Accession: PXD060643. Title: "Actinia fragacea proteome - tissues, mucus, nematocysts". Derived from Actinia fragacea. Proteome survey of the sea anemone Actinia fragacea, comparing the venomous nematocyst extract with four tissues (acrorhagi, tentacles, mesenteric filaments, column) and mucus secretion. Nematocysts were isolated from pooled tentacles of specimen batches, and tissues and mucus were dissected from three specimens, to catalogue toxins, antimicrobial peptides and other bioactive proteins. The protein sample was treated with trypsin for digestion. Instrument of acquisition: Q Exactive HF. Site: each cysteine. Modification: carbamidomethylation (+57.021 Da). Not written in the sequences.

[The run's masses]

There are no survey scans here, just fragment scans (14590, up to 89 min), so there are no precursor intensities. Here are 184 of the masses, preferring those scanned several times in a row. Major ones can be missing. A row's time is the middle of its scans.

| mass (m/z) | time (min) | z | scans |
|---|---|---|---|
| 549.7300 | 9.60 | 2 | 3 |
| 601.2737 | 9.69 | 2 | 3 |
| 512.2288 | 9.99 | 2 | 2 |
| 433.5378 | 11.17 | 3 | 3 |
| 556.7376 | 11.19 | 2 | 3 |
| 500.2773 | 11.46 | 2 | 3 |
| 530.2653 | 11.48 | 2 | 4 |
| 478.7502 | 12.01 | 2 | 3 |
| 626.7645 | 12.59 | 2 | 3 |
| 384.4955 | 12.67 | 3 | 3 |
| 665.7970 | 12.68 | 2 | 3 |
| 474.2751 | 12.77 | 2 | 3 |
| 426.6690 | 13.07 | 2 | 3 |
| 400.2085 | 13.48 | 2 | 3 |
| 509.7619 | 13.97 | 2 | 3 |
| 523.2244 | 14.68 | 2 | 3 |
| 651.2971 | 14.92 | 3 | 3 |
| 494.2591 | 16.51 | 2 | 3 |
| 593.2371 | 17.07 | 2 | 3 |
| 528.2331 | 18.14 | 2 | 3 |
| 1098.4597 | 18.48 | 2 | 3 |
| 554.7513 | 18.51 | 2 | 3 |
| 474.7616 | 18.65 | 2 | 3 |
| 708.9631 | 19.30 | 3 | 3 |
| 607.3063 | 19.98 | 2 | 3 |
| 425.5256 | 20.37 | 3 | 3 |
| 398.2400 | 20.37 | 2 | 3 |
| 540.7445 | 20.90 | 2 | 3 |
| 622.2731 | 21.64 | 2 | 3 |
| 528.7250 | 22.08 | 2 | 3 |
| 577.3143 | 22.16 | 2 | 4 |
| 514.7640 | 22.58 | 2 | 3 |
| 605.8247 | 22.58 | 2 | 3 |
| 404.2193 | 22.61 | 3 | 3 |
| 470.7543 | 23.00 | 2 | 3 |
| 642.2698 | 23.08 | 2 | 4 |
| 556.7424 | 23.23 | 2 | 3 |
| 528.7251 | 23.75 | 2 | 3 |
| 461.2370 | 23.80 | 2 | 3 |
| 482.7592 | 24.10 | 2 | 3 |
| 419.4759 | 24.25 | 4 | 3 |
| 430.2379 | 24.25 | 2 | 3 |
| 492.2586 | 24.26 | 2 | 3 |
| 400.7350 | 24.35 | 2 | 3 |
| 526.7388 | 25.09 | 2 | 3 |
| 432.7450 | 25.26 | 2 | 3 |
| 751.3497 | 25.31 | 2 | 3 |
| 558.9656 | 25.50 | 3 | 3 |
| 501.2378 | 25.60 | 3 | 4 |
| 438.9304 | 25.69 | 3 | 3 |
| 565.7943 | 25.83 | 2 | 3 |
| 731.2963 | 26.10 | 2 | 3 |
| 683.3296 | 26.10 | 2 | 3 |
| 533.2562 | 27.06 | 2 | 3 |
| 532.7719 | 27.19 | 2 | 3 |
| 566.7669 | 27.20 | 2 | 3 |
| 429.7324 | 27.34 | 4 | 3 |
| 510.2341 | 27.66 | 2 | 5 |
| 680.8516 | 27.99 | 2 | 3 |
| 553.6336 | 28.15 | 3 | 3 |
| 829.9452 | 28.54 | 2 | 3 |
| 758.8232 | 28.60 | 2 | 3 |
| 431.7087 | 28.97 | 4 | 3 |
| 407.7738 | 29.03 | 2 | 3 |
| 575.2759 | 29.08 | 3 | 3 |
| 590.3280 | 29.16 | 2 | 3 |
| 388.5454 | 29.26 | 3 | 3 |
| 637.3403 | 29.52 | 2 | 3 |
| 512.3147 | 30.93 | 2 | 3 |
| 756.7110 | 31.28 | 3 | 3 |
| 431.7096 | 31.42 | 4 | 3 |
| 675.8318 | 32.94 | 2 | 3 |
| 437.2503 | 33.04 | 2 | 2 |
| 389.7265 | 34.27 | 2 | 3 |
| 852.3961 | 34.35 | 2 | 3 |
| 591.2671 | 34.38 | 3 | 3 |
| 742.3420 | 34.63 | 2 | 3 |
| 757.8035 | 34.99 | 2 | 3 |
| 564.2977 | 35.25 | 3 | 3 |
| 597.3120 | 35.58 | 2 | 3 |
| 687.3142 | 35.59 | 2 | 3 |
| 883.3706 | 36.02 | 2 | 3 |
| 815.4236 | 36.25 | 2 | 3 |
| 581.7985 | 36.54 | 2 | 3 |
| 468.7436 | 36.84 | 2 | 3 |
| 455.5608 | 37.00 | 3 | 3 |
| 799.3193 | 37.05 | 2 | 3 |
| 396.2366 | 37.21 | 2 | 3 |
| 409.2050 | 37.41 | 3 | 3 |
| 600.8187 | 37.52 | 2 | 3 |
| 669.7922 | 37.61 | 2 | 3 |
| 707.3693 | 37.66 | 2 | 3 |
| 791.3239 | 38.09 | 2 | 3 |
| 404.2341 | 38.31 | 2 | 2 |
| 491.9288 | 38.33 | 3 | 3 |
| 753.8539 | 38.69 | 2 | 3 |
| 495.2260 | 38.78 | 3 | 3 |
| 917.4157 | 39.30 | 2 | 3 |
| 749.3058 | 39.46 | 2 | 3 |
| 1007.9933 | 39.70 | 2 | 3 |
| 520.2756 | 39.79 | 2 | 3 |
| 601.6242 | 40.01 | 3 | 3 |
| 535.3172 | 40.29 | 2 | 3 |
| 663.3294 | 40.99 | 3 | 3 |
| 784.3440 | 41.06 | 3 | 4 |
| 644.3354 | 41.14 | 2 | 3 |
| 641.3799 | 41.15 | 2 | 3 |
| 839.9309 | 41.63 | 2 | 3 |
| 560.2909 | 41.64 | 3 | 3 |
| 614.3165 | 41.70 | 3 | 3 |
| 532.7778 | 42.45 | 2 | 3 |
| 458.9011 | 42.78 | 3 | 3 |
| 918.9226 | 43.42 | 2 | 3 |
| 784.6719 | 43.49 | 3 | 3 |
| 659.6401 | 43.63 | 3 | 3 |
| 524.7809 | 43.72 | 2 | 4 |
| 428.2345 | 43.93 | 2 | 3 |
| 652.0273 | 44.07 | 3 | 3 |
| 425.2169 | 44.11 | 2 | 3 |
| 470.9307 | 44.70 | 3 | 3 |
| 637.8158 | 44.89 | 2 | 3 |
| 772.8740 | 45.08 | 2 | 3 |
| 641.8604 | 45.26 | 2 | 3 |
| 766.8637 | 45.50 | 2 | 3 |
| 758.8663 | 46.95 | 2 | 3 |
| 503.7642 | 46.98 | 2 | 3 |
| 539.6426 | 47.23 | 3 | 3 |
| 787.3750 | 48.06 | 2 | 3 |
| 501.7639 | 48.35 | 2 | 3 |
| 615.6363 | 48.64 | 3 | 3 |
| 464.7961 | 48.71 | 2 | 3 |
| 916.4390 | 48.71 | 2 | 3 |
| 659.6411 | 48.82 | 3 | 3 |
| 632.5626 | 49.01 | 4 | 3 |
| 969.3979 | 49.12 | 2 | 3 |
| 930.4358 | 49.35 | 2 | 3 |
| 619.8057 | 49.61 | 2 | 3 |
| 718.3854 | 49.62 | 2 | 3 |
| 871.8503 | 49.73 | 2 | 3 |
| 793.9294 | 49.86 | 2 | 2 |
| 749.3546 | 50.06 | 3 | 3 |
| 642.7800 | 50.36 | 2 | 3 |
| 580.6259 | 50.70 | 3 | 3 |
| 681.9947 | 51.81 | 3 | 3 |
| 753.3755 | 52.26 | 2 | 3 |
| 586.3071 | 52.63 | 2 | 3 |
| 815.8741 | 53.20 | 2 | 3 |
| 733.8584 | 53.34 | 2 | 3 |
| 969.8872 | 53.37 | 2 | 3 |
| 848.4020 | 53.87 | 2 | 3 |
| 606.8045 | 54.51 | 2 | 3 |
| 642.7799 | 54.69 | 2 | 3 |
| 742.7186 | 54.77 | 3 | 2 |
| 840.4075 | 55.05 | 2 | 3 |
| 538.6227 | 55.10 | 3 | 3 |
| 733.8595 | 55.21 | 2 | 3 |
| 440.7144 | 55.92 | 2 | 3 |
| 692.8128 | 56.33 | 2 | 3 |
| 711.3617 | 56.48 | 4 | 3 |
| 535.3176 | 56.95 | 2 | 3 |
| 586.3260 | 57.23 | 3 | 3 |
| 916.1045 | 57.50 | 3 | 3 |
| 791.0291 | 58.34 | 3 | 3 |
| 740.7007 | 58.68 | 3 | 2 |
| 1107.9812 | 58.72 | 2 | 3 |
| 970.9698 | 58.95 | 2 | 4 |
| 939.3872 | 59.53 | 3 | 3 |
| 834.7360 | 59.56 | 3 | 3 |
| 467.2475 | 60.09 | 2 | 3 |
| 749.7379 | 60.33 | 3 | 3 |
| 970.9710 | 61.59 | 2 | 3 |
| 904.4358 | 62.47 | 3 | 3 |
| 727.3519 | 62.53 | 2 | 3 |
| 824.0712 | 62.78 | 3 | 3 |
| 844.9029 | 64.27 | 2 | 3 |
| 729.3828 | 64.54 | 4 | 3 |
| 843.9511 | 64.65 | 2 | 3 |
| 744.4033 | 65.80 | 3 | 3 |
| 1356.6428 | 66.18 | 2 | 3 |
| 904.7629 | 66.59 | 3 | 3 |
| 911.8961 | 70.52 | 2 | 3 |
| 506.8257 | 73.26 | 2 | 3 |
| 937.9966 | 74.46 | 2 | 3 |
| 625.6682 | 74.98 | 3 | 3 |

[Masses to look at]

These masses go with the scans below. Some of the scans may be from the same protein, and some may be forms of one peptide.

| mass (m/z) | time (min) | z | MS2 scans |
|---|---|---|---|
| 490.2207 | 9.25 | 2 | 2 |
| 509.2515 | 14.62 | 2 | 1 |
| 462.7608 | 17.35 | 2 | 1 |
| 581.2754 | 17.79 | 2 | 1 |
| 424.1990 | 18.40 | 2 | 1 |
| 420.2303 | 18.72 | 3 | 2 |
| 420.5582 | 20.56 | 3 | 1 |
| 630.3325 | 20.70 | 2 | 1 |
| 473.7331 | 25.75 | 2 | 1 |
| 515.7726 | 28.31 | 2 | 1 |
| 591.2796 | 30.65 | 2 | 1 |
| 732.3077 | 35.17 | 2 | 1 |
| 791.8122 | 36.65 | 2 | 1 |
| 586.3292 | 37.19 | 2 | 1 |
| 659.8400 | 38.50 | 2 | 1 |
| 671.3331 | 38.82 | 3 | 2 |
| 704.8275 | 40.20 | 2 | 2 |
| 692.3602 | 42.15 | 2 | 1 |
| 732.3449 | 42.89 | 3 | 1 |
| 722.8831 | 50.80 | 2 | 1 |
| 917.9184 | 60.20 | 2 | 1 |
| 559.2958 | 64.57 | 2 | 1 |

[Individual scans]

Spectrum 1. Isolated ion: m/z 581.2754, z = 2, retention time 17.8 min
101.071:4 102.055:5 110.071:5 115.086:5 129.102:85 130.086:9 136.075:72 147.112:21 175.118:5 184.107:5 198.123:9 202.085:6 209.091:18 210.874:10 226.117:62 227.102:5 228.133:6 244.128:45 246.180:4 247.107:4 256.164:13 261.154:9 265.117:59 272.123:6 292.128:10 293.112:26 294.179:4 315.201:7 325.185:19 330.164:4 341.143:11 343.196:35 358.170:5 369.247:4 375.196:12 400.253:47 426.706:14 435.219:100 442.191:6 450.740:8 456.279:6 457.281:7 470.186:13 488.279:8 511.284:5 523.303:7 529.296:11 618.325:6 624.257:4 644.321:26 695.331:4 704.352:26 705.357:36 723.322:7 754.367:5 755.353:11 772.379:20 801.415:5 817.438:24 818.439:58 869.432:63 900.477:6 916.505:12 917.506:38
Peak assignments:
m/z 147.11: y(1) +K
m/z 246.18: y(2) +V
m/z 400.25: y(4) +PG
m/z 529.30: y(5) +E
m/z 644.32: y(6) +D
m/z 772.38: y(7) +Q
m/z 869.43: y(8) +P
m/z 435.22: y(8)++
m/z 293.11: b(2) +YE
m/z 129.10: y(1)-H2O
m/z 130.09: y(1)-NH3
m/z 511.28: y(5)-H2O
m/z 754.37: y(7)-H2O
m/z 755.35: y(7)-NH3
m/z 426.71: y(8)-NH3++
m/z 265.12: a(2)
m/z 198.12: int(PQ-CO)
m/z 209.09: int(EP-H2O)
m/z 226.12: int(PQ)
m/z 227.10: int(EP)
m/z 341.14: int(PQD)
m/z 470.19: int(EPQD)
m/z 624.26: int(PQDEPG)
m/z 101.07: imm Q
m/z 102.06: imm E
m/z 136.08: imm Y
Rank 1: YEPQDEPGVK (99%)
Source protein: Transaldolase (LOC116300238, A0A6P8IA19, Actinia tenebrosa)

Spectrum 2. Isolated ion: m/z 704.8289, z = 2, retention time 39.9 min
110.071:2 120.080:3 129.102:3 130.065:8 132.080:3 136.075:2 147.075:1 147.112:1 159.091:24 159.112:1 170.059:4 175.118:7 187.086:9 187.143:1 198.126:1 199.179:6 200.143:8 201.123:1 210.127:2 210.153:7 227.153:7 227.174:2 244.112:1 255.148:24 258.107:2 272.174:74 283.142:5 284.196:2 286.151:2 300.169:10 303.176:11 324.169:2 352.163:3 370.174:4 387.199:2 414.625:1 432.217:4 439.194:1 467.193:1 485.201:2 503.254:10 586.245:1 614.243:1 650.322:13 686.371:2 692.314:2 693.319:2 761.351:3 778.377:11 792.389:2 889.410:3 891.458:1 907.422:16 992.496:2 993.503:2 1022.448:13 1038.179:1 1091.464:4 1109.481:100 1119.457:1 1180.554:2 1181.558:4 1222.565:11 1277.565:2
Peak assignments:
m/z 175.12: y(1) +R
m/z 303.18: y(2) +Q
m/z 432.22: y(3) +E
m/z 503.25: y(4) +A
m/z 650.32: y(5) +F
m/z 778.38: y(6) +Q
m/z 907.42: y(7) +E
m/z 1022.45: y(8) +D
m/z 1109.48: y(9) +S
m/z 1222.57: y(10) +I
m/z 300.17: b(2) +WI
m/z 387.20: b(3) +S
m/z 286.15: y(2)-NH3
m/z 761.35: y(6)-NH3
m/z 889.41: y(7)-H2O
m/z 1091.46: y(9)-H2O
m/z 272.17: a(2)
m/z 201.12: int(IS)
m/z 258.11: int(EQ)
m/z 120.08: imm F
m/z 159.09: imm W
Rank 1: WISDEQFAEQR (99%)
Source protein: Uncharacterized protein LOC116308077 (LOC116308077, A0A6P8J941, Actinia tenebrosa)

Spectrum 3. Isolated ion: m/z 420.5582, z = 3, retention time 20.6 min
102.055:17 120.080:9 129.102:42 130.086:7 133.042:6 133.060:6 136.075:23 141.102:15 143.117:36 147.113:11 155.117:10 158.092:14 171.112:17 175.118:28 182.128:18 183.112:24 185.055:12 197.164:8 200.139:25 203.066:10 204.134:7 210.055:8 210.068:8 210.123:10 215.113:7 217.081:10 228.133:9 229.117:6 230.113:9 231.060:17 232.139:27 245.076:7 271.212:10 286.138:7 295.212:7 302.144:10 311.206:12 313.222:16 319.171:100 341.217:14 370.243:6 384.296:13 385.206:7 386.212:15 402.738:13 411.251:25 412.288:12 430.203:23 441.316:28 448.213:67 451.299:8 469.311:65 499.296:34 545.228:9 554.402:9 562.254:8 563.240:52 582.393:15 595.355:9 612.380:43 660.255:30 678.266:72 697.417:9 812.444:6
Peak assignments:
m/z 175.12: y(1) +R
m/z 232.14: y(2) +G
m/z 319.17: y(3) +S
m/z 448.21: y(4) +E
m/z 563.24: y(5) +N(+0.98)
m/z 678.27: y(6) +D
m/z 313.22: b(3) +KIA
m/z 412.29: b(4) +V
m/z 469.31: b(5) +G
m/z 582.39: b(6) +I
m/z 697.42: b(7) +D
m/z 812.44: b(8) +N(+0.98)
m/z 158.09: y(1)-NH3
m/z 215.11: y(2)-NH3
m/z 302.14: y(3)-NH3
m/z 430.20: y(4)-H2O
m/z 545.23: y(5)-H2O
m/z 660.26: y(6)-H2O
m/z 295.21: b(3)-H2O
m/z 451.30: b(5)-H2O
m/z 384.30: a(4)
m/z 441.32: a(5)
m/z 554.40: a(6)
m/z 143.12: int(AV-CO)
m/z 171.11: int(AV)
m/z 203.07: int(DN(+0.98)-CO)
m/z 217.08: int(ES)
m/z 228.13: int(AVG)
m/z 229.12: int(ID)
m/z 231.06: int(DN(+0.98))
m/z 245.08: int(N(+0.98)E)
m/z 286.14: int(GID)
m/z 341.22: int(IAVG)
m/z 385.21: int(VGID)
m/z 102.06: imm E
Rank 1: KIAVGIDN(+0.98)ESGR (95%)
Source protein: DELTA-actitoxin-Afr1e (A0A515MEM9, Actinia fragacea)

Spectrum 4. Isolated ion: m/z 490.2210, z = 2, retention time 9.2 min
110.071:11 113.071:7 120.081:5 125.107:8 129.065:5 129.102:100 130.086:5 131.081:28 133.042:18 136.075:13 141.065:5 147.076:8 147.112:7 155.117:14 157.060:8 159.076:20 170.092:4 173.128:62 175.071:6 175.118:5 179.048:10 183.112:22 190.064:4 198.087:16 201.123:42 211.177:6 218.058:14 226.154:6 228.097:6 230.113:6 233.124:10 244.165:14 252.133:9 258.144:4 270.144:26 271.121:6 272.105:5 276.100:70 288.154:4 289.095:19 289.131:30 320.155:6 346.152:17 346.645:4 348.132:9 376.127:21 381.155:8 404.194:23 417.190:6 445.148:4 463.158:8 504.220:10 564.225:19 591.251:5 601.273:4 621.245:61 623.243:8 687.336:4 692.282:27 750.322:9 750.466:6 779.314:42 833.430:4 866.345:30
Peak assignments:
m/z 175.12: y(1) +R
m/z 692.28: y(6)
m/z 346.65: y(6)++
m/z 779.31: y(7) +S
m/z 866.35: y(8) +S
m/z 201.12: b(2) +LS
m/z 288.15: b(3) +S
m/z 381.16: y(7)-H2O++
m/z 183.11: b(2)-H2O
m/z 270.14: b(3)-H2O
m/z 173.13: a(2)
Rank 1: LSSEADDSR (75%)
Source protein: Nesprin-1-like isoform X1 (LOC116288010, A0A6P8H4W4, Actinia tenebrosa), if the peptide is right

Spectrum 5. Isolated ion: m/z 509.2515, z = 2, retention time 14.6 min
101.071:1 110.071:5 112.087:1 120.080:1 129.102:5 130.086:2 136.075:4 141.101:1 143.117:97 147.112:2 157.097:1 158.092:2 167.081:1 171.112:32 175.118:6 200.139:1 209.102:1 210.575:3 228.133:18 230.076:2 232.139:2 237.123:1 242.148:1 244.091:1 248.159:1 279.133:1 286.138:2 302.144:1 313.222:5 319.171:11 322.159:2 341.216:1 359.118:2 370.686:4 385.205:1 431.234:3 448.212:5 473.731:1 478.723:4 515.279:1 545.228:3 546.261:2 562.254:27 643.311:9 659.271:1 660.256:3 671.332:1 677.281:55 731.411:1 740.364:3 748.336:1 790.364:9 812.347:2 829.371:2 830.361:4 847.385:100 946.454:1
Compared with scan 3, the neutral mass is about 242.16 Da lighter. The peaks in common include scan 3's y(1), y(2), y(3) and y(4).
Peak assignments:
m/z 175.12: y(1) +R
m/z 232.14: y(2) +G
m/z 319.17: y(3) +S
m/z 448.21: y(4) +E
m/z 562.25: y(5) +N
m/z 677.28: y(6) +D
m/z 790.36: y(7) +I
m/z 847.39: y(8) +G
m/z 946.45: y(9) +V
m/z 473.73: y(9)++
m/z 171.11: b(2) +AV
m/z 228.13: b(3) +G
m/z 341.22: b(4) +I
m/z 158.09: y(1)-NH3
m/z 302.14: y(3)-NH3
m/z 545.23: y(5)-NH3
m/z 659.27: y(6)-H2O
m/z 660.26: y(6)-NH3
m/z 829.37: y(8)-H2O
m/z 830.36: y(8)-NH3
m/z 143.12: a(2)
m/z 200.14: a(3)
m/z 313.22: a(4)
m/z 129.10: int(VG-CO)
m/z 157.10: int(VG)
m/z 230.08: int(DN)
m/z 244.09: int(NE)
m/z 286.14: int(GID)
m/z 359.12: int(DNE)
m/z 385.21: int(VGID)
m/z 112.09: imm R-NH3
Rank 1: AVGIDNESGR (99%)
Source protein: DELTA-actitoxin-Afr1e (A0A515MEM9, Actinia fragacea)

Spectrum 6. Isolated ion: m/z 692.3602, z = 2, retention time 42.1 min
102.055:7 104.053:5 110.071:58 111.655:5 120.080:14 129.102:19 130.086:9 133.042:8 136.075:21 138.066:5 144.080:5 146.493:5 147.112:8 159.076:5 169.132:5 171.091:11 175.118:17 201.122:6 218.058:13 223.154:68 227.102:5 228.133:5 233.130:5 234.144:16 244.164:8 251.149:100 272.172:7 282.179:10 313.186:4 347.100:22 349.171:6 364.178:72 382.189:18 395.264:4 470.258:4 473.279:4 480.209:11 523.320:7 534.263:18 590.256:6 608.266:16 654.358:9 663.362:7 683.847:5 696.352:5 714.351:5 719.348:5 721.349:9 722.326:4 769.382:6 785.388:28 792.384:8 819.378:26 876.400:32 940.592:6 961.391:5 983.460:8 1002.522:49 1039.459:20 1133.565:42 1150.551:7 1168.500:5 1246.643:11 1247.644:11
Peak assignments:
m/z 147.11: y(1) +K
m/z 234.14: y(2) +S
m/z 349.17: y(3) +D
m/z 480.21: y(4) +M
m/z 608.27: y(5) +Q
m/z 721.35: y(6) +I
m/z 792.38: y(7) +A
m/z 1002.52: y(9) +PL
m/z 1133.57: y(10) +M
m/z 1246.64: y(11) +L
m/z 251.15: b(2) +HL
m/z 382.19: b(3) +M
m/z 663.36: b(6) +PLA
m/z 129.10: y(1)-H2O
m/z 130.09: y(1)-NH3
m/z 590.26: y(5)-H2O
m/z 364.18: b(3)-H2O
m/z 223.15: a(2)
m/z 683.85: prec-NH3++
m/z 282.18: int(PLA)
m/z 313.19: int(AIQ)
m/z 395.26: int(PLAI)
m/z 523.32: int(PLAIQ)
m/z 654.36: int(PLAIQM)
m/z 104.05: imm M
m/z 110.07: imm H
m/z 1247.64: y(11) iso1
Rank 1: HLMPLAIQMDSK (99%)
Source protein: Uncharacterized protein LOC116308077 (LOC116308077, A0A6P8J941, Actinia tenebrosa)

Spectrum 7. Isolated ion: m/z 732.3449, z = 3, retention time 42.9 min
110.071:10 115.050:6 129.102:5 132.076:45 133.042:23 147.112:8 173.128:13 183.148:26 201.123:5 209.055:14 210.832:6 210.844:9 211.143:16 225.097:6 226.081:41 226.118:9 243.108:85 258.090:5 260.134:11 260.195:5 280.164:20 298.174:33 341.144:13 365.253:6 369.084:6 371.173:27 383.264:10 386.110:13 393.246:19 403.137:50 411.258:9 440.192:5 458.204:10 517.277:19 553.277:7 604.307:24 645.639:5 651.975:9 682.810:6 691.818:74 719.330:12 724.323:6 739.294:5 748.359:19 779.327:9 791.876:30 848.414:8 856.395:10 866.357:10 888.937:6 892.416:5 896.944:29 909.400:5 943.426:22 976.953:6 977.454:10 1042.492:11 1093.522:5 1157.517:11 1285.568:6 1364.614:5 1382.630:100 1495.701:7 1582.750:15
Peak assignments:
m/z 147.11: y(1) +K
m/z 260.20: y(2) +L
m/z 517.28: y(4) +PC
m/z 604.31: y(5) +S
m/z 719.33: y(6) +D
m/z 856.40: y(7) +H
m/z 943.43: y(8) +S
m/z 1042.49: y(9) +V
m/z 1157.52: y(10) +D
m/z 1285.57: y(11) +Q
m/z 1382.63: y(12) +P
m/z 691.82: y(12)++
m/z 1495.70: y(13) +L
m/z 748.36: y(13)++
m/z 1582.75: y(14) +S
m/z 791.88: y(14)++
m/z 848.41: y(15)++ +I
m/z 896.94: y(16)++ +P
m/z 976.95: y(17)++ +C
m/z 243.11: b(2) +NQ
m/z 403.14: b(3) +C
m/z 129.10: y(1)-H2O
m/z 1364.61: y(12)-H2O
m/z 682.81: y(12)-H2O++
m/z 225.10: b(2)-H2O
m/z 226.08: b(2)-NH3
m/z 386.11: b(3)-NH3
m/z 173.13: int(IS-CO)
m/z 183.15: int(PI-CO)
m/z 201.12: int(IS)
m/z 211.14: int(PI)
m/z 226.12: int(PQ)
m/z 258.09: int(CP)
m/z 280.16: int(PIS-H2O)
m/z 298.17: int(PIS)
m/z 341.14: int(PQD)
m/z 371.17: int(CPI)
m/z 411.26: int(PISL)
m/z 458.20: int(CPIS)
m/z 110.07: imm H
m/z 133.04: imm C(cam)
m/z 977.45: y(17)++ iso1
Rank 1: NQCPISLPQDVSHDSPCLK (99%)
Source protein: Uncharacterized protein LOC116308077 (LOC116308077, A0A6P8J941, Actinia tenebrosa)

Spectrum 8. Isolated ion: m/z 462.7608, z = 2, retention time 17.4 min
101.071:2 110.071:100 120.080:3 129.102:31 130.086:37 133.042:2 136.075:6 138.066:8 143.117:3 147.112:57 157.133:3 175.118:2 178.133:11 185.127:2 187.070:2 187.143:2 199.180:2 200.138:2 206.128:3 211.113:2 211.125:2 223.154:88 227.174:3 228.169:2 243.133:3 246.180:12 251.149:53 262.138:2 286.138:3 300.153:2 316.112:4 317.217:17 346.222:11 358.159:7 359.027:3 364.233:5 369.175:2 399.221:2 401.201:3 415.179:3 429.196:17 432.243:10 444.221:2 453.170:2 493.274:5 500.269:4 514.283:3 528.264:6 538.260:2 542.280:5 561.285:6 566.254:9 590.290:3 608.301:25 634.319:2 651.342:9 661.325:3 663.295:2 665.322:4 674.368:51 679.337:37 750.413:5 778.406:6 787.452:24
Peak assignments:
m/z 147.11: y(1) +K
m/z 246.18: y(2) +V
m/z 317.22: y(3) +A
m/z 432.24: y(4) +D
m/z 561.29: y(5) +E
m/z 674.37: y(6) +L
m/z 787.45: y(7) +I
m/z 251.15: b(2) +HI
m/z 364.23: b(3) +L
m/z 493.27: b(4) +E
m/z 608.30: b(5) +D
m/z 679.34: b(6) +A
m/z 778.41: b(7) +V
m/z 129.10: y(1)-H2O
m/z 130.09: y(1)-NH3
m/z 228.17: y(2)-H2O
m/z 346.22: b(3)-H2O
m/z 590.29: b(5)-H2O
m/z 661.33: b(6)-H2O
m/z 223.15: a(2)
m/z 651.34: a(6)
m/z 750.41: a(7)
m/z 187.07: int(DA)
m/z 199.18: int(IL-CO)
m/z 227.17: int(IL)
m/z 243.13: int(LE)
m/z 286.14: int(DAV)
m/z 316.11: int(EDA)
m/z 358.16: int(LED)
m/z 415.18: int(EDAV)
m/z 429.20: int(LEDA)
m/z 110.07: imm H
Rank 1: HILEDAVK (99%)
Source protein: Transaldolase (LOC116300238, A0A6P8IA19, Actinia tenebrosa)

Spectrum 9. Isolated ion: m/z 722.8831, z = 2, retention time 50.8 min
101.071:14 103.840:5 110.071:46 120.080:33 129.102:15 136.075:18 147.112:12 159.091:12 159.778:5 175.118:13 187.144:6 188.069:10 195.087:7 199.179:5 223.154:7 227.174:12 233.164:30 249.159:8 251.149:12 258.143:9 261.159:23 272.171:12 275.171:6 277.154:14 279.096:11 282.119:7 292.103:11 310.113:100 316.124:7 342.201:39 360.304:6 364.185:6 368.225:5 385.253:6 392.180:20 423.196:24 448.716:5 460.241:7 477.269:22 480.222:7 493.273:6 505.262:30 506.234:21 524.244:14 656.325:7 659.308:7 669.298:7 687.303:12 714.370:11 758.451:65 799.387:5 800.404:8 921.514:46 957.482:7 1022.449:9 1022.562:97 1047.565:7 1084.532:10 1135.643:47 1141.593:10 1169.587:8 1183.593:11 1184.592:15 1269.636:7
Peak assignments:
m/z 175.12: y(1) +R
m/z 272.17: y(2) +P
m/z 385.25: y(3) +L
m/z 758.45: y(6) +PYL
m/z 921.51: y(7) +Y
m/z 1022.56: y(8) +T
m/z 1135.64: y(9) +L
m/z 310.11: b(3) +DGH
m/z 423.20: b(4) +L
m/z 524.24: b(5) +T
m/z 687.30: b(6) +Y
m/z 368.23: y(3)-NH3
m/z 292.10: b(3)-H2O
m/z 506.23: b(5)-H2O
m/z 669.30: b(6)-H2O
m/z 282.12: a(3)
m/z 659.31: a(6)
m/z 714.37: prec-NH3++
m/z 195.09: int(GH)
m/z 199.18: int(LL-CO)
m/z 223.15: int(HL-CO)
m/z 227.17: int(LL)
m/z 249.16: int(YL-CO)
m/z 251.15: int(HL)
m/z 277.15: int(YL)
m/z 110.07: imm H
m/z 136.08: imm Y
Rank 1: DGHLTYPYLLPR (99%)
Source protein: Uncharacterized protein LOC116308077 (LOC116308077, A0A6P8J941, Actinia tenebrosa)

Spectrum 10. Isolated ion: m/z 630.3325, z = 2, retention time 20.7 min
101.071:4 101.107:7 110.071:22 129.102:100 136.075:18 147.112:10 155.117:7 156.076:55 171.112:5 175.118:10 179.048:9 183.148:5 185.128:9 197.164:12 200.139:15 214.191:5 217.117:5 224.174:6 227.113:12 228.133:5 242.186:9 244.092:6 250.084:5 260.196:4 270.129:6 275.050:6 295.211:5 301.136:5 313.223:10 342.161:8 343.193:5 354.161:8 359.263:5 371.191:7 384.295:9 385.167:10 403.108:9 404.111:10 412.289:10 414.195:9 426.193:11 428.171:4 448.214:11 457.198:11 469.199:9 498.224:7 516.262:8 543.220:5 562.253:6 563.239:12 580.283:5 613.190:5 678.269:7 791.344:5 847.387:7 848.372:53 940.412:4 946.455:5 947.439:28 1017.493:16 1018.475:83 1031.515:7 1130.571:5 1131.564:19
Same neutral mass as scan 3, at another charge and at about the same time. Recurring here: that scan's b(3), b(4), y(1), y(4), y(5) and y(6).
Peak assignments:
m/z 175.12: y(1) +R
m/z 448.21: y(4) +ESG
m/z 563.24: y(5) +N(+0.98)
m/z 678.27: y(6) +D
m/z 791.34: y(7) +I
m/z 848.37: y(8) +G
m/z 947.44: y(9) +V
m/z 1018.48: y(10) +A
m/z 1131.56: y(11) +I
m/z 242.19: b(2) +KI
m/z 313.22: b(3) +A
m/z 412.29: b(4) +V
m/z 224.17: b(2)-H2O
m/z 295.21: b(3)-H2O
m/z 101.11: a(1)
m/z 214.19: a(2)
m/z 384.30: a(4)
m/z 228.13: int(AVG)
Rank 1: KIAVGIDN(+0.98)ESGR (98%)
Source protein: DELTA-actitoxin-Afr1e (A0A515MEM9, Actinia fragacea)

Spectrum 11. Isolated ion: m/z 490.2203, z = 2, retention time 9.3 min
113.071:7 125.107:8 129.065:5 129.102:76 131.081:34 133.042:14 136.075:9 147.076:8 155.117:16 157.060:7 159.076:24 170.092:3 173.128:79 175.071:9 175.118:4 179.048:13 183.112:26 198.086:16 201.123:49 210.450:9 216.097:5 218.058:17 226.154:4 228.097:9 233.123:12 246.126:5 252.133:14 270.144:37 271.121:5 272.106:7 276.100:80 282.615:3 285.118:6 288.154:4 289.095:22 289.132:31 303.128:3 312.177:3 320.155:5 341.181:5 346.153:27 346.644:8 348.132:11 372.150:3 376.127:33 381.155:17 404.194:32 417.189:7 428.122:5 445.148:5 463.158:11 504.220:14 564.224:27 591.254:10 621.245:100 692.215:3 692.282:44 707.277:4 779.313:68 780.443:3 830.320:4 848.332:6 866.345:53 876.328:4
Peak assignments:
m/z 175.12: y(1) +R
m/z 692.28: y(6)
m/z 346.64: y(6)++
m/z 779.31: y(7) +S
m/z 866.35: y(8) +S
m/z 201.12: b(2) +LS
m/z 288.15: b(3) +S
m/z 381.16: y(7)-H2O++
m/z 848.33: y(8)-H2O
m/z 183.11: b(2)-H2O
m/z 270.14: b(3)-H2O
m/z 173.13: a(2)
Rank 1: LSSEADDSR (40%); alternatively LSSAEDDSR (10%)
These differ by one swap of neighbours.
Source protein: Nesprin-1-like isoform X1 (LOC116288010, A0A6P8H4W4, Actinia tenebrosa), if the peptide is right

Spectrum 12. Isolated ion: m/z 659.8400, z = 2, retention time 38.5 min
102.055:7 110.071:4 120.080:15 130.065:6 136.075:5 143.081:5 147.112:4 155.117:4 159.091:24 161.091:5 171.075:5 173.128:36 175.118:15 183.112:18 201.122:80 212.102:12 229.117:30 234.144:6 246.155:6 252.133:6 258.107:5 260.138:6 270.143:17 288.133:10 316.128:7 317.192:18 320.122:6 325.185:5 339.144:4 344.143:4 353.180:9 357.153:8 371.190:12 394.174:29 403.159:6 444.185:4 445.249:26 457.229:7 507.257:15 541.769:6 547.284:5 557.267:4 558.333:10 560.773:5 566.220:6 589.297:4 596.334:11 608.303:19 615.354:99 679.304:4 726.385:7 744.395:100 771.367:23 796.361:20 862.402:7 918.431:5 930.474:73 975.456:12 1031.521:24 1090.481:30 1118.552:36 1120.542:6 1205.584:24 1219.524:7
Peak assignments:
m/z 175.12: y(1) +R
m/z 246.16: y(2) +A
m/z 317.19: y(3) +A
m/z 445.25: y(4) +Q
m/z 558.33: y(5) +I
m/z 615.35: y(6) +G
m/z 744.40: y(7) +E
m/z 930.47: y(8) +W
m/z 1031.52: y(9) +T
m/z 1118.55: y(10) +S
m/z 1205.58: y(11) +S
m/z 201.12: b(2) +LS
m/z 726.39: y(7)-H2O
m/z 457.23: y(8)-NH3++
m/z 507.26: y(9)-H2O++
m/z 183.11: b(2)-H2O
m/z 270.14: b(3)-H2O
m/z 371.19: b(4)-H2O
m/z 557.27: b(5)-H2O
m/z 173.13: a(2)
m/z 143.08: int(AA)
m/z 260.14: int(TW-CO)
m/z 288.13: int(TW)
m/z 316.13: int(WE)
m/z 102.06: imm E
m/z 159.09: imm W
Rank 1: LSSTWEGIQAAR (99%)
Source protein: Transaldolase (LOC116300238, A0A6P8IA19, Actinia tenebrosa)

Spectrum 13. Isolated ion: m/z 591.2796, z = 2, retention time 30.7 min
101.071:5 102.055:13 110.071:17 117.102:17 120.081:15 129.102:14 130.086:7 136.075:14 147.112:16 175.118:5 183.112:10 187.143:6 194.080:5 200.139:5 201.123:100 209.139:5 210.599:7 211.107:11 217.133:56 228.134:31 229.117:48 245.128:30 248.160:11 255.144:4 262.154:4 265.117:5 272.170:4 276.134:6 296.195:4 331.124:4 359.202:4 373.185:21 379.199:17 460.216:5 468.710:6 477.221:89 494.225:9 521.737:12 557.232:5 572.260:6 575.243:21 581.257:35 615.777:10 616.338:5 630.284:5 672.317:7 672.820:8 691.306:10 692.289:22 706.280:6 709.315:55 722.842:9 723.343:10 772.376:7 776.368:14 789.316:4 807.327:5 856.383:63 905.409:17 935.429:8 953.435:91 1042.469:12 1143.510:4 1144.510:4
Peak assignments:
m/z 147.11: y(1) +K
m/z 248.16: y(2) +T
m/z 379.20: y(3) +M
m/z 494.23: y(4) +D
m/z 581.26: y(5) +S
m/z 709.32: y(6) +Q
m/z 856.38: y(7) +F
m/z 953.44: y(8) +P
m/z 477.22: y(8)++
m/z 229.12: b(2) +VE
m/z 129.10: y(1)-H2O
m/z 130.09: y(1)-NH3
m/z 691.31: y(6)-H2O
m/z 692.29: y(6)-NH3
m/z 935.43: y(8)-H2O
m/z 468.71: y(8)-NH3++
m/z 211.11: b(2)-H2O
m/z 201.12: a(2)
m/z 217.13: int(PF-CO)
m/z 245.13: int(PF)
m/z 276.13: int(FQ)
m/z 331.12: int(QSD)
m/z 373.19: int(PFQ)
m/z 460.22: int(PFQS)
m/z 575.24: int(PFQSD)
m/z 706.28: int(PFQSDM)
m/z 101.07: imm Q
m/z 102.06: imm E
m/z 120.08: imm F
Rank 1: VEPFQSDMTK (99%)
Source protein: Uncharacterized protein LOC116308077 (LOC116308077, A0A6P8J941, Actinia tenebrosa)
Likely co-fragmented peptide: VQVTLSTHECSGLSPR (3+), giving y(1) 175.12, b(2) 228.13, y(2) 272.17, y(3) 359.20, y(6) 616.34, y(7) 776.37, y(8) 905.41, y(9) 1042.47, y(10) 1143.51

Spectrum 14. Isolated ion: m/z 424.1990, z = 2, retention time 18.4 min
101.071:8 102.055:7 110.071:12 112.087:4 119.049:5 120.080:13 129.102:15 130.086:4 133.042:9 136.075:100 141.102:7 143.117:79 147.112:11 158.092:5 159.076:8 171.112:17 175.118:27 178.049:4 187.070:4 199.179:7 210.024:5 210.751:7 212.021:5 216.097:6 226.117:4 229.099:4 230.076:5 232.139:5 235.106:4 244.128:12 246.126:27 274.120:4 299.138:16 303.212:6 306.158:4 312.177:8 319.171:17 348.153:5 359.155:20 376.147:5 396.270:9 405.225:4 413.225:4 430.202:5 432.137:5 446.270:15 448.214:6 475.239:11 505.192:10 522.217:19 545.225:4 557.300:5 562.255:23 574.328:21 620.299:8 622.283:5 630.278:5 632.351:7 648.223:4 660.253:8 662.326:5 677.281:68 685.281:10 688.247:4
Against scan 5, this peptide measures about 170.11 Da lighter. Recurring here: scan 5's y(1), y(2), y(3), y(4), y(5) and y(6). Moved by the same mass: scan 5's b(4) to 171.11 (b(2) here).
Peak assignments:
m/z 175.12: y(1) +R
m/z 232.14: y(2) +G
m/z 319.17: y(3) +S
m/z 448.21: y(4) +E
m/z 562.26: y(5) +N
m/z 677.28: y(6) +D
m/z 171.11: b(2) +GI
m/z 158.09: y(1)-NH3
m/z 430.20: y(4)-H2O
m/z 216.10: y(4)-NH3++
m/z 545.23: y(5)-NH3
m/z 660.25: y(6)-NH3
m/z 143.12: a(2)
m/z 102.06: imm E
m/z 112.09: imm R-NH3
Rank 1: GIDNESGR (99%)
Source protein: DELTA-actitoxin-Afr1e (A0A515MEM9, Actinia fragacea)

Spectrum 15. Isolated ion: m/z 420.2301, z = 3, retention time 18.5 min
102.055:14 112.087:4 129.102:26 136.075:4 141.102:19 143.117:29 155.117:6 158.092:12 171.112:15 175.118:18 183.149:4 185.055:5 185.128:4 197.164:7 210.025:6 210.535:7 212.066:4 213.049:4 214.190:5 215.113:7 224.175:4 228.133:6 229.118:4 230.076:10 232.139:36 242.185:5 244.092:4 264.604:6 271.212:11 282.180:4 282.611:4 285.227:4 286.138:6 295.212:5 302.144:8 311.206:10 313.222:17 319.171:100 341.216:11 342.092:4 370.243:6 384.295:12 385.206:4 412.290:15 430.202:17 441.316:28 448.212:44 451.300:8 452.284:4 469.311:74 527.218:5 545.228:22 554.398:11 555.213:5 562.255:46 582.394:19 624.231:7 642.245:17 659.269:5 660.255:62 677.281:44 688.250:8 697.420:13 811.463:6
Relative to scan 10, the neutral mass is about 0.98 Da lighter. The peaks in common include scan 10's b(2), b(3), b(4), y(1) and y(4). Moved by the same mass: scan 10's y(5) to 562.26, y(6) to 677.28.
Peak assignments:
m/z 175.12: y(1) +R
m/z 232.14: y(2) +G
m/z 319.17: y(3) +S
m/z 448.21: y(4) +E
m/z 562.26: y(5) +N
m/z 677.28: y(6) +D
m/z 242.19: b(2) +KI
m/z 313.22: b(3) +A
m/z 412.29: b(4) +V
m/z 469.31: b(5) +G
m/z 582.39: b(6) +I
m/z 697.42: b(7) +D
m/z 811.46: b(8) +N
m/z 158.09: y(1)-NH3
m/z 215.11: y(2)-NH3
m/z 302.14: y(3)-NH3
m/z 430.20: y(4)-H2O
m/z 545.23: y(5)-NH3
m/z 659.27: y(6)-H2O
m/z 660.26: y(6)-NH3
m/z 224.18: b(2)-H2O
m/z 295.21: b(3)-H2O
m/z 451.30: b(5)-H2O
m/z 452.28: b(5)-NH3
m/z 214.19: a(2)
m/z 285.23: a(3)
m/z 384.30: a(4)
m/z 441.32: a(5)
m/z 554.40: a(6)
m/z 143.12: int(AV-CO)
m/z 171.11: int(AV)
m/z 185.13: int(IA)
m/z 228.13: int(AVG)
m/z 229.12: int(ID)
m/z 230.08: int(DN)
m/z 244.09: int(NE)
m/z 286.14: int(GID)
m/z 341.22: int(IAVG)
m/z 385.21: int(VGID)
m/z 102.06: imm E
m/z 112.09: imm R-NH3
Rank 1: KIAVGIDNESGR (99%)
Source protein: DELTA-actitoxin-Afr1e (A0A515MEM9, Actinia fragacea)

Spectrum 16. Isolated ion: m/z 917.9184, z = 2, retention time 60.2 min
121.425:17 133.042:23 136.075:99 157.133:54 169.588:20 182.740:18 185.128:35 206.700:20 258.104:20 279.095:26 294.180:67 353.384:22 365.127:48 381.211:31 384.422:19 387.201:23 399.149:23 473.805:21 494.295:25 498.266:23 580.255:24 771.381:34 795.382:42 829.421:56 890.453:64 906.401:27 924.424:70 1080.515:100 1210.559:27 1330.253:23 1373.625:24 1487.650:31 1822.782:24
Peak assignments:
m/z 294.18: y(2) +FK
m/z 381.21: y(3) +S
m/z 494.30: y(4) +L
m/z 795.38: y(7) +GDE
m/z 924.42: y(8) +E
m/z 1080.52: y(10) +GV
m/z 1487.65: y(13) +DYE
m/z 185.13: b(2) +AL
m/z 157.13: a(2)
m/z 279.10: int(YD)
m/z 136.08: imm Y
Rank 1: ALYDYEGVEGDELSFK (90%)
Source protein: Protein kinase C and casein kinase substrate in neurons protein 2-like (LOC116306920, A0A6P8J4J8, Actinia tenebrosa)

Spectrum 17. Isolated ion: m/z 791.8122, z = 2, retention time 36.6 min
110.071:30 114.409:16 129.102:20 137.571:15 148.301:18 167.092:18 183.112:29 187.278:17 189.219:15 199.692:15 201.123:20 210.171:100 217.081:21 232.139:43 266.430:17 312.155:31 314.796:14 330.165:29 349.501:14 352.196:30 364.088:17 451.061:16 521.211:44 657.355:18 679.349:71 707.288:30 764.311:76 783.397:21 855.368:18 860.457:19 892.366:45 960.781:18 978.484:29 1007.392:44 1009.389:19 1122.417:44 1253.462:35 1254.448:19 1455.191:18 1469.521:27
Peak assignments:
m/z 232.14: y(2) +GR
m/z 521.21: y(4) +CE
m/z 707.29: y(5) +W
m/z 764.31: y(6) +G
m/z 892.37: y(7) +Q
m/z 1007.39: y(8) +D
m/z 1122.42: y(9) +D
m/z 1253.46: y(10) +M
m/z 1469.52: y(12) +SE
m/z 201.12: b(2) +LS
m/z 330.17: b(3) +E
m/z 183.11: b(2)-H2O
m/z 312.16: b(3)-H2O
m/z 217.08: int(SE)
Rank 1: LSEMDDQGWCEGR (90%)
Source protein: Protein kinase C and casein kinase substrate in neurons protein 2-like (LOC116306920, A0A6P8J4J8, Actinia tenebrosa)

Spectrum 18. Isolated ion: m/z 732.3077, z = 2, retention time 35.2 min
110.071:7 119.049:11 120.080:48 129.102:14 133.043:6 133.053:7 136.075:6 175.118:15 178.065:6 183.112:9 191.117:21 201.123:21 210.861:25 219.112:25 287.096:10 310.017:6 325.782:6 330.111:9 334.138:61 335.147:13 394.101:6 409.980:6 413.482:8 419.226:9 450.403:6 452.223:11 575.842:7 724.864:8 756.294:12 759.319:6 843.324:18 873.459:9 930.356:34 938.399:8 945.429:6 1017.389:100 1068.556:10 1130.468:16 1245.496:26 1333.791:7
Peak assignments:
m/z 175.12: y(1) +R
m/z 335.15: y(2) +C
m/z 756.29: y(5) +YEE
m/z 843.32: y(6) +S
m/z 930.36: y(7) +S
m/z 1017.39: y(8) +S
m/z 1130.47: y(9) +I
m/z 1245.50: y(10) +D
m/z 219.11: b(2) +FA
m/z 334.14: b(3) +D
m/z 191.12: a(2)
m/z 183.11: int(IS-H2O)
m/z 201.12: int(IS)
m/z 120.08: imm F
m/z 133.04: imm C(cam)
m/z 136.08: imm Y
Rank 1: FADISSSYEECR (99%)
Source protein: Dipeptidyl peptidase 3 (LOC116306260, A0A6P8IXL7, Actinia tenebrosa)

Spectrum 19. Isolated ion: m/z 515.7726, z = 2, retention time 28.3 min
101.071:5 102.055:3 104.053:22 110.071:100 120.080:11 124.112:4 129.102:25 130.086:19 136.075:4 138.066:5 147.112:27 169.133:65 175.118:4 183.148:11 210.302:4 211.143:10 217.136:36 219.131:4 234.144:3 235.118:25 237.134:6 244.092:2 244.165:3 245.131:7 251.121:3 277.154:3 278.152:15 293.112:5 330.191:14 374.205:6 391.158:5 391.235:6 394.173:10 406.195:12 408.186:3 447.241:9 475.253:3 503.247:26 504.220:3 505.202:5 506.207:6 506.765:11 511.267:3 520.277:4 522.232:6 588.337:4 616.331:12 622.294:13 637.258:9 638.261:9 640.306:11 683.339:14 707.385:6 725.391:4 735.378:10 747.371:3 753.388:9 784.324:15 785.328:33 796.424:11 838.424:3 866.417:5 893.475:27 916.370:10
Peak assignments:
m/z 147.11: y(1) +K
m/z 278.15: y(2) +M
m/z 391.24: y(3) +I
m/z 520.28: y(4) +E
m/z 683.34: y(5) +Y
m/z 796.42: y(6) +L
m/z 893.48: y(7) +P
m/z 447.24: y(7)++
m/z 235.12: b(2) +HP
m/z 511.27: b(4) +LY
m/z 640.31: b(5) +E
m/z 753.39: b(6) +I
m/z 129.10: y(1)-H2O
m/z 130.09: y(1)-NH3
m/z 374.21: y(3)-NH3
m/z 503.25: y(4)-NH3
m/z 330.19: b(3)-H2O
m/z 622.29: b(5)-H2O
m/z 735.38: b(6)-H2O
m/z 866.42: b(7)-H2O
m/z 725.39: a(6)
m/z 506.77: prec-H2O++
m/z 183.15: int(PL-CO)
m/z 211.14: int(PL)
m/z 217.14: int(IM-CO)
m/z 245.13: int(IM)
m/z 277.15: int(LY)
m/z 293.11: int(YE)
m/z 406.20: int(LYE)
m/z 616.33: int(PLYEI)
m/z 747.37: int(PLYEIM)
m/z 102.06: imm E
m/z 104.05: imm M
m/z 110.07: imm H
m/z 136.08: imm Y
Rank 1: HPLYEIMK (99%)
Source protein: Uncharacterized protein LOC116308077 (LOC116308077, A0A6P8J941, Actinia tenebrosa)

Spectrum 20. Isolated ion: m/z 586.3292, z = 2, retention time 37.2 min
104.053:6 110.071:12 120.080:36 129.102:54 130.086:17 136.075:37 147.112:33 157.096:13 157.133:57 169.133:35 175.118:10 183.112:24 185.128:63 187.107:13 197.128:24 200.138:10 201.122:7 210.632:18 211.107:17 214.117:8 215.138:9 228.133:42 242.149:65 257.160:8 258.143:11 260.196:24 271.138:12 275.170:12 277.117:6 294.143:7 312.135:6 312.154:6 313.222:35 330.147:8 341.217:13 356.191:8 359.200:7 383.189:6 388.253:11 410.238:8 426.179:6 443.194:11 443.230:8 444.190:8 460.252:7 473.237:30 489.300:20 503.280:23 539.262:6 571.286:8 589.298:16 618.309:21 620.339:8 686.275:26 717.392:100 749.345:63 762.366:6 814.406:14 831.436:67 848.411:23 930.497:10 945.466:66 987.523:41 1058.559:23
Peak assignments:
m/z 147.11: y(1) +K
m/z 275.17: y(2) +Q
m/z 388.25: y(3) +L
m/z 489.30: y(4) +T
m/z 620.34: y(5) +M
m/z 717.39: y(6) +P
m/z 359.20: y(6)++
m/z 831.44: y(7) +N
m/z 930.50: y(8) +V
m/z 987.52: y(9) +G
m/z 1058.56: y(10) +A
m/z 185.13: b(2) +LA
m/z 242.15: b(3) +G
m/z 341.22: b(4) +V
m/z 129.10: y(1)-H2O
m/z 130.09: y(1)-NH3
m/z 257.16: y(2)-H2O
m/z 258.14: y(2)-NH3
m/z 814.41: y(7)-NH3
m/z 157.13: a(2)
m/z 313.22: a(4)
m/z 157.10: int(GV)
m/z 197.13: int(TL-H2O)
m/z 214.12: int(VN)
m/z 215.14: int(TL)
m/z 228.13: int(AGV)
m/z 271.14: int(GVN)
m/z 312.14: int(PMT-H2O)
m/z 330.15: int(PMT)
m/z 443.23: int(PMTL)
m/z 444.19: int(NPMT)
m/z 571.29: int(PMTLQ)
m/z 104.05: imm M
Rank 1: LAGVNPMTLQK (99%)
Source protein: Uncharacterized protein LOC116308077 (LOC116308077, A0A6P8J941, Actinia tenebrosa)

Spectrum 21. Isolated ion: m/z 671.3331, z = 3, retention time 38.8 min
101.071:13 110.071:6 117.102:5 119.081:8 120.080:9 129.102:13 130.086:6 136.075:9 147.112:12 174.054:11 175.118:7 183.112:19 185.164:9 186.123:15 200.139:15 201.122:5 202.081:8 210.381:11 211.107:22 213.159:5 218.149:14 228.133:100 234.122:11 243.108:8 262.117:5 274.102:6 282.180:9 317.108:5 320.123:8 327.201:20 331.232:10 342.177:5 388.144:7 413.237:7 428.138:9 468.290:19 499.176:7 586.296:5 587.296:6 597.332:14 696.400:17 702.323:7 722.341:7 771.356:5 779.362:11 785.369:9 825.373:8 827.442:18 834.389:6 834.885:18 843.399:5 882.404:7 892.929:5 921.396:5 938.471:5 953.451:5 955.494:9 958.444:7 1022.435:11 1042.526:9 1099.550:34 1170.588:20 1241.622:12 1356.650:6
Peak assignments:
m/z 147.11: y(1) +K
m/z 218.15: y(2) +A
m/z 331.23: y(3) +L
m/z 468.29: y(4) +H
m/z 597.33: y(5) +E
m/z 696.40: y(6) +V
m/z 827.44: y(7) +M
m/z 955.49: y(8) +Q
m/z 1042.53: y(9) +S
m/z 1099.55: y(10) +G
m/z 1170.59: y(11) +A
m/z 1241.62: y(12) +A
m/z 1356.65: y(13) +D
m/z 722.34: y(14)++ +S
m/z 779.36: y(15)++ +N
m/z 843.40: y(16)++ +Q
m/z 892.93: y(17)++ +V
m/z 228.13: b(2) +IN
m/z 327.20: b(3) +V
m/z 771.36: b(7)
m/z 129.10: y(1)-H2O
m/z 130.09: y(1)-NH3
m/z 201.12: y(2)-NH3
m/z 938.47: y(8)-NH3
m/z 834.39: y(16)-H2O++
m/z 834.89: y(16)-NH3++
m/z 211.11: b(2)-NH3
m/z 825.37: b(8)-NH3
m/z 200.14: a(2)
m/z 202.08: int(NS)
m/z 243.11: int(QN)
m/z 274.10: int(SDA)
m/z 317.11: int(NSD)
m/z 342.18: int(NVQ)
m/z 388.14: int(NSDA)
m/z 101.07: imm Q
m/z 110.07: imm H
Rank 1: INVQNSDAAGSQMVEHLAK (99%)
Source protein: Uncharacterized protein LOC116308077 (LOC116308077, A0A6P8J941, Actinia tenebrosa)

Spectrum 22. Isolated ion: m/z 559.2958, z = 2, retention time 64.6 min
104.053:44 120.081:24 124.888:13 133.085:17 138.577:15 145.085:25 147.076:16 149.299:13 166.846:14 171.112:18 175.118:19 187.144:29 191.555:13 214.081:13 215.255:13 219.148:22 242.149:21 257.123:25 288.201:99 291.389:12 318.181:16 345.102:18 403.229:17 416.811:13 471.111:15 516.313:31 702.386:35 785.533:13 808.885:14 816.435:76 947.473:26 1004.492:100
Peak assignments:
m/z 175.12: y(1) +R
m/z 288.20: y(2) +L
m/z 403.23: y(3) +D
m/z 516.31: y(4) +L
m/z 702.39: y(5) +W
m/z 816.44: y(6) +N
m/z 947.47: y(7) +M
m/z 1004.49: y(8) +G
m/z 171.11: b(2) +IG
m/z 104.05: imm M
Rank 1: IGMNWLDLR (99%)
Source protein: Uncharacterized protein LOC116308077 (LOC116308077, A0A6P8J941, Actinia tenebrosa)

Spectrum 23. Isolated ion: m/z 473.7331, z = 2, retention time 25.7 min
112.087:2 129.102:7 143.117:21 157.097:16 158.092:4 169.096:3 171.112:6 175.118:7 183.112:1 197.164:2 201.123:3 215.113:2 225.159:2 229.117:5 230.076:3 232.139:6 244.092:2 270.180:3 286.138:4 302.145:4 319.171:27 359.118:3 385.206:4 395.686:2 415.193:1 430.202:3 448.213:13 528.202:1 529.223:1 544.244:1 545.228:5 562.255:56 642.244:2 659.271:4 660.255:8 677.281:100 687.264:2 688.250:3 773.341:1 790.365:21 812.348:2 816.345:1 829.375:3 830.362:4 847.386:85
Against scan 5, the neutral mass is about 71.04 Da lighter. The peaks in common include that scan's y(1), y(2), y(3), y(4), y(5), y(6), y(7) and y(8). Shifted by that mass: scan 5's b(3) to 157.10 (b(2) here), b(4) to 270.18 (b(3) here).
Peak assignments:
m/z 175.12: y(1) +R
m/z 232.14: y(2) +G
m/z 319.17: y(3) +S
m/z 448.21: y(4) +E
m/z 562.26: y(5) +N
m/z 677.28: y(6) +D
m/z 790.37: y(7) +I
m/z 395.69: y(7)++
m/z 847.39: y(8) +G
m/z 157.10: b(2) +VG
m/z 270.18: b(3) +I
m/z 385.21: b(4) +D
m/z 158.09: y(1)-NH3
m/z 215.11: y(2)-NH3
m/z 302.15: y(3)-NH3
m/z 430.20: y(4)-H2O
m/z 544.24: y(5)-H2O
m/z 545.23: y(5)-NH3
m/z 659.27: y(6)-H2O
m/z 660.26: y(6)-NH3
m/z 773.34: y(7)-NH3
m/z 829.38: y(8)-H2O
m/z 830.36: y(8)-NH3
m/z 415.19: y(8)-H2O++
m/z 129.10: a(2)
m/z 143.12: int(GI-CO)
m/z 171.11: int(GI)
m/z 201.12: int(ID-CO)
m/z 229.12: int(ID)
m/z 230.08: int(DN)
m/z 244.09: int(NE)
m/z 286.14: int(GID)
m/z 359.12: int(DNE)
m/z 112.09: imm R-NH3
Rank 1: VGIDNESGR (99%)
Source protein: DELTA-actitoxin-Afr1e (A0A515MEM9, Actinia fragacea)

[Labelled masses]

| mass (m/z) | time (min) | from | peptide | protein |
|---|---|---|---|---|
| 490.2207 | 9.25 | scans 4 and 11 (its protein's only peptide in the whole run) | LSSEADDSR (uncertain) | Nesprin-1-like isoform X1 (A0A6P8H4W4), if the peptide is right (rests on one peptide) |
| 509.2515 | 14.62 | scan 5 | AVGIDNESGR | DELTA-actitoxin-Afr1e (A0A515MEM9) |
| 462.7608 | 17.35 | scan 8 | HILEDAVK | Transaldolase (A0A6P8IA19) |
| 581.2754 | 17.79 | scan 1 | YEPQDEPGVK | Transaldolase (A0A6P8IA19) |
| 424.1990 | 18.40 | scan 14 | GIDNESGR | DELTA-actitoxin-Afr1e (A0A515MEM9) |
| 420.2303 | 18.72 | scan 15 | KIAVGIDNESGR | DELTA-actitoxin-Afr1e (A0A515MEM9) |
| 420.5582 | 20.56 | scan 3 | KIAVGIDN(+0.98)ESGR | DELTA-actitoxin-Afr1e (A0A515MEM9) |
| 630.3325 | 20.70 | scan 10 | KIAVGIDN(+0.98)ESGR | DELTA-actitoxin-Afr1e (A0A515MEM9) |
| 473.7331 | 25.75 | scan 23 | VGIDNESGR | DELTA-actitoxin-Afr1e (A0A515MEM9) |
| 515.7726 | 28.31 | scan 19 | HPLYEIMK | Uncharacterized protein LOC116308077 (A0A6P8J941) |
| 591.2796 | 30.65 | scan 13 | VEPFQSDMTK | Uncharacterized protein LOC116308077 (A0A6P8J941) |
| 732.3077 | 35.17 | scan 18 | FADISSSYEECR | Dipeptidyl peptidase 3 (A0A6P8IXL7) |
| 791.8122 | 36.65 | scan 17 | LSEMDDQGWCEGR | Protein kinase C and casein kinase substrate in neurons protein 2-like (A0A6P8J4J8) |
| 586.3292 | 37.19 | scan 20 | LAGVNPMTLQK | Uncharacterized protein LOC116308077 (A0A6P8J941) |
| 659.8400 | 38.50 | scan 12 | LSSTWEGIQAAR | Transaldolase (A0A6P8IA19) |
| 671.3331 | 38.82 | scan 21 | INVQNSDAAGSQMVEHLAK | Uncharacterized protein LOC116308077 (A0A6P8J941) |
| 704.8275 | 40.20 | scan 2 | WISDEQFAEQR | Uncharacterized protein LOC116308077 (A0A6P8J941) |
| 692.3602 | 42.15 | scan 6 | HLMPLAIQMDSK | Uncharacterized protein LOC116308077 (A0A6P8J941) |
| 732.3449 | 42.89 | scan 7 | NQCPISLPQDVSHDSPCLK | Uncharacterized protein LOC116308077 (A0A6P8J941) |
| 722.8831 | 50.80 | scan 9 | DGHLTYPYLLPR | Uncharacterized protein LOC116308077 (A0A6P8J941) |
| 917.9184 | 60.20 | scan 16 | ALYDYEGVEGDELSFK | Protein kinase C and casein kinase substrate in neurons protein 2-like (A0A6P8J4J8) |
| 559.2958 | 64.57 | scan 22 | IGMNWLDLR | Uncharacterized protein LOC116308077 (A0A6P8J941) |

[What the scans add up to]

- Scans 1, 8 and 12: 3 peptides of Transaldolase (LOC116300238, A0A6P8IA19, Actinia tenebrosa). These scans cover residues 50-57, 133-144 and 195-204 of its 322 residues.
- Scans 2, 6, 7, 9, 13, 19, 20, 21 and 22: 9 peptides of Uncharacterized protein LOC116308077 (LOC116308077, A0A6P8J941, Actinia tenebrosa). These scans cover residues 151-160, 172-182, 351-358, 673-691, 806-816, 834-842, 921-932, 951-969 and 1255-1266 of its 1274 residues.
- Scans 3, 5, 10, 14, 15 and 23: 4 peptides of DELTA-actitoxin-Afr1e (A0A515MEM9, Actinia fragacea). These scans cover residues 32-43 of its 179 residues.
- Scans 16 and 17: 2 peptides of Protein kinase C and casein kinase substrate in neurons protein 2-like (LOC116306920, A0A6P8J4J8, Actinia tenebrosa). These scans cover residues 400-415 and 423-435 of its 451 residues.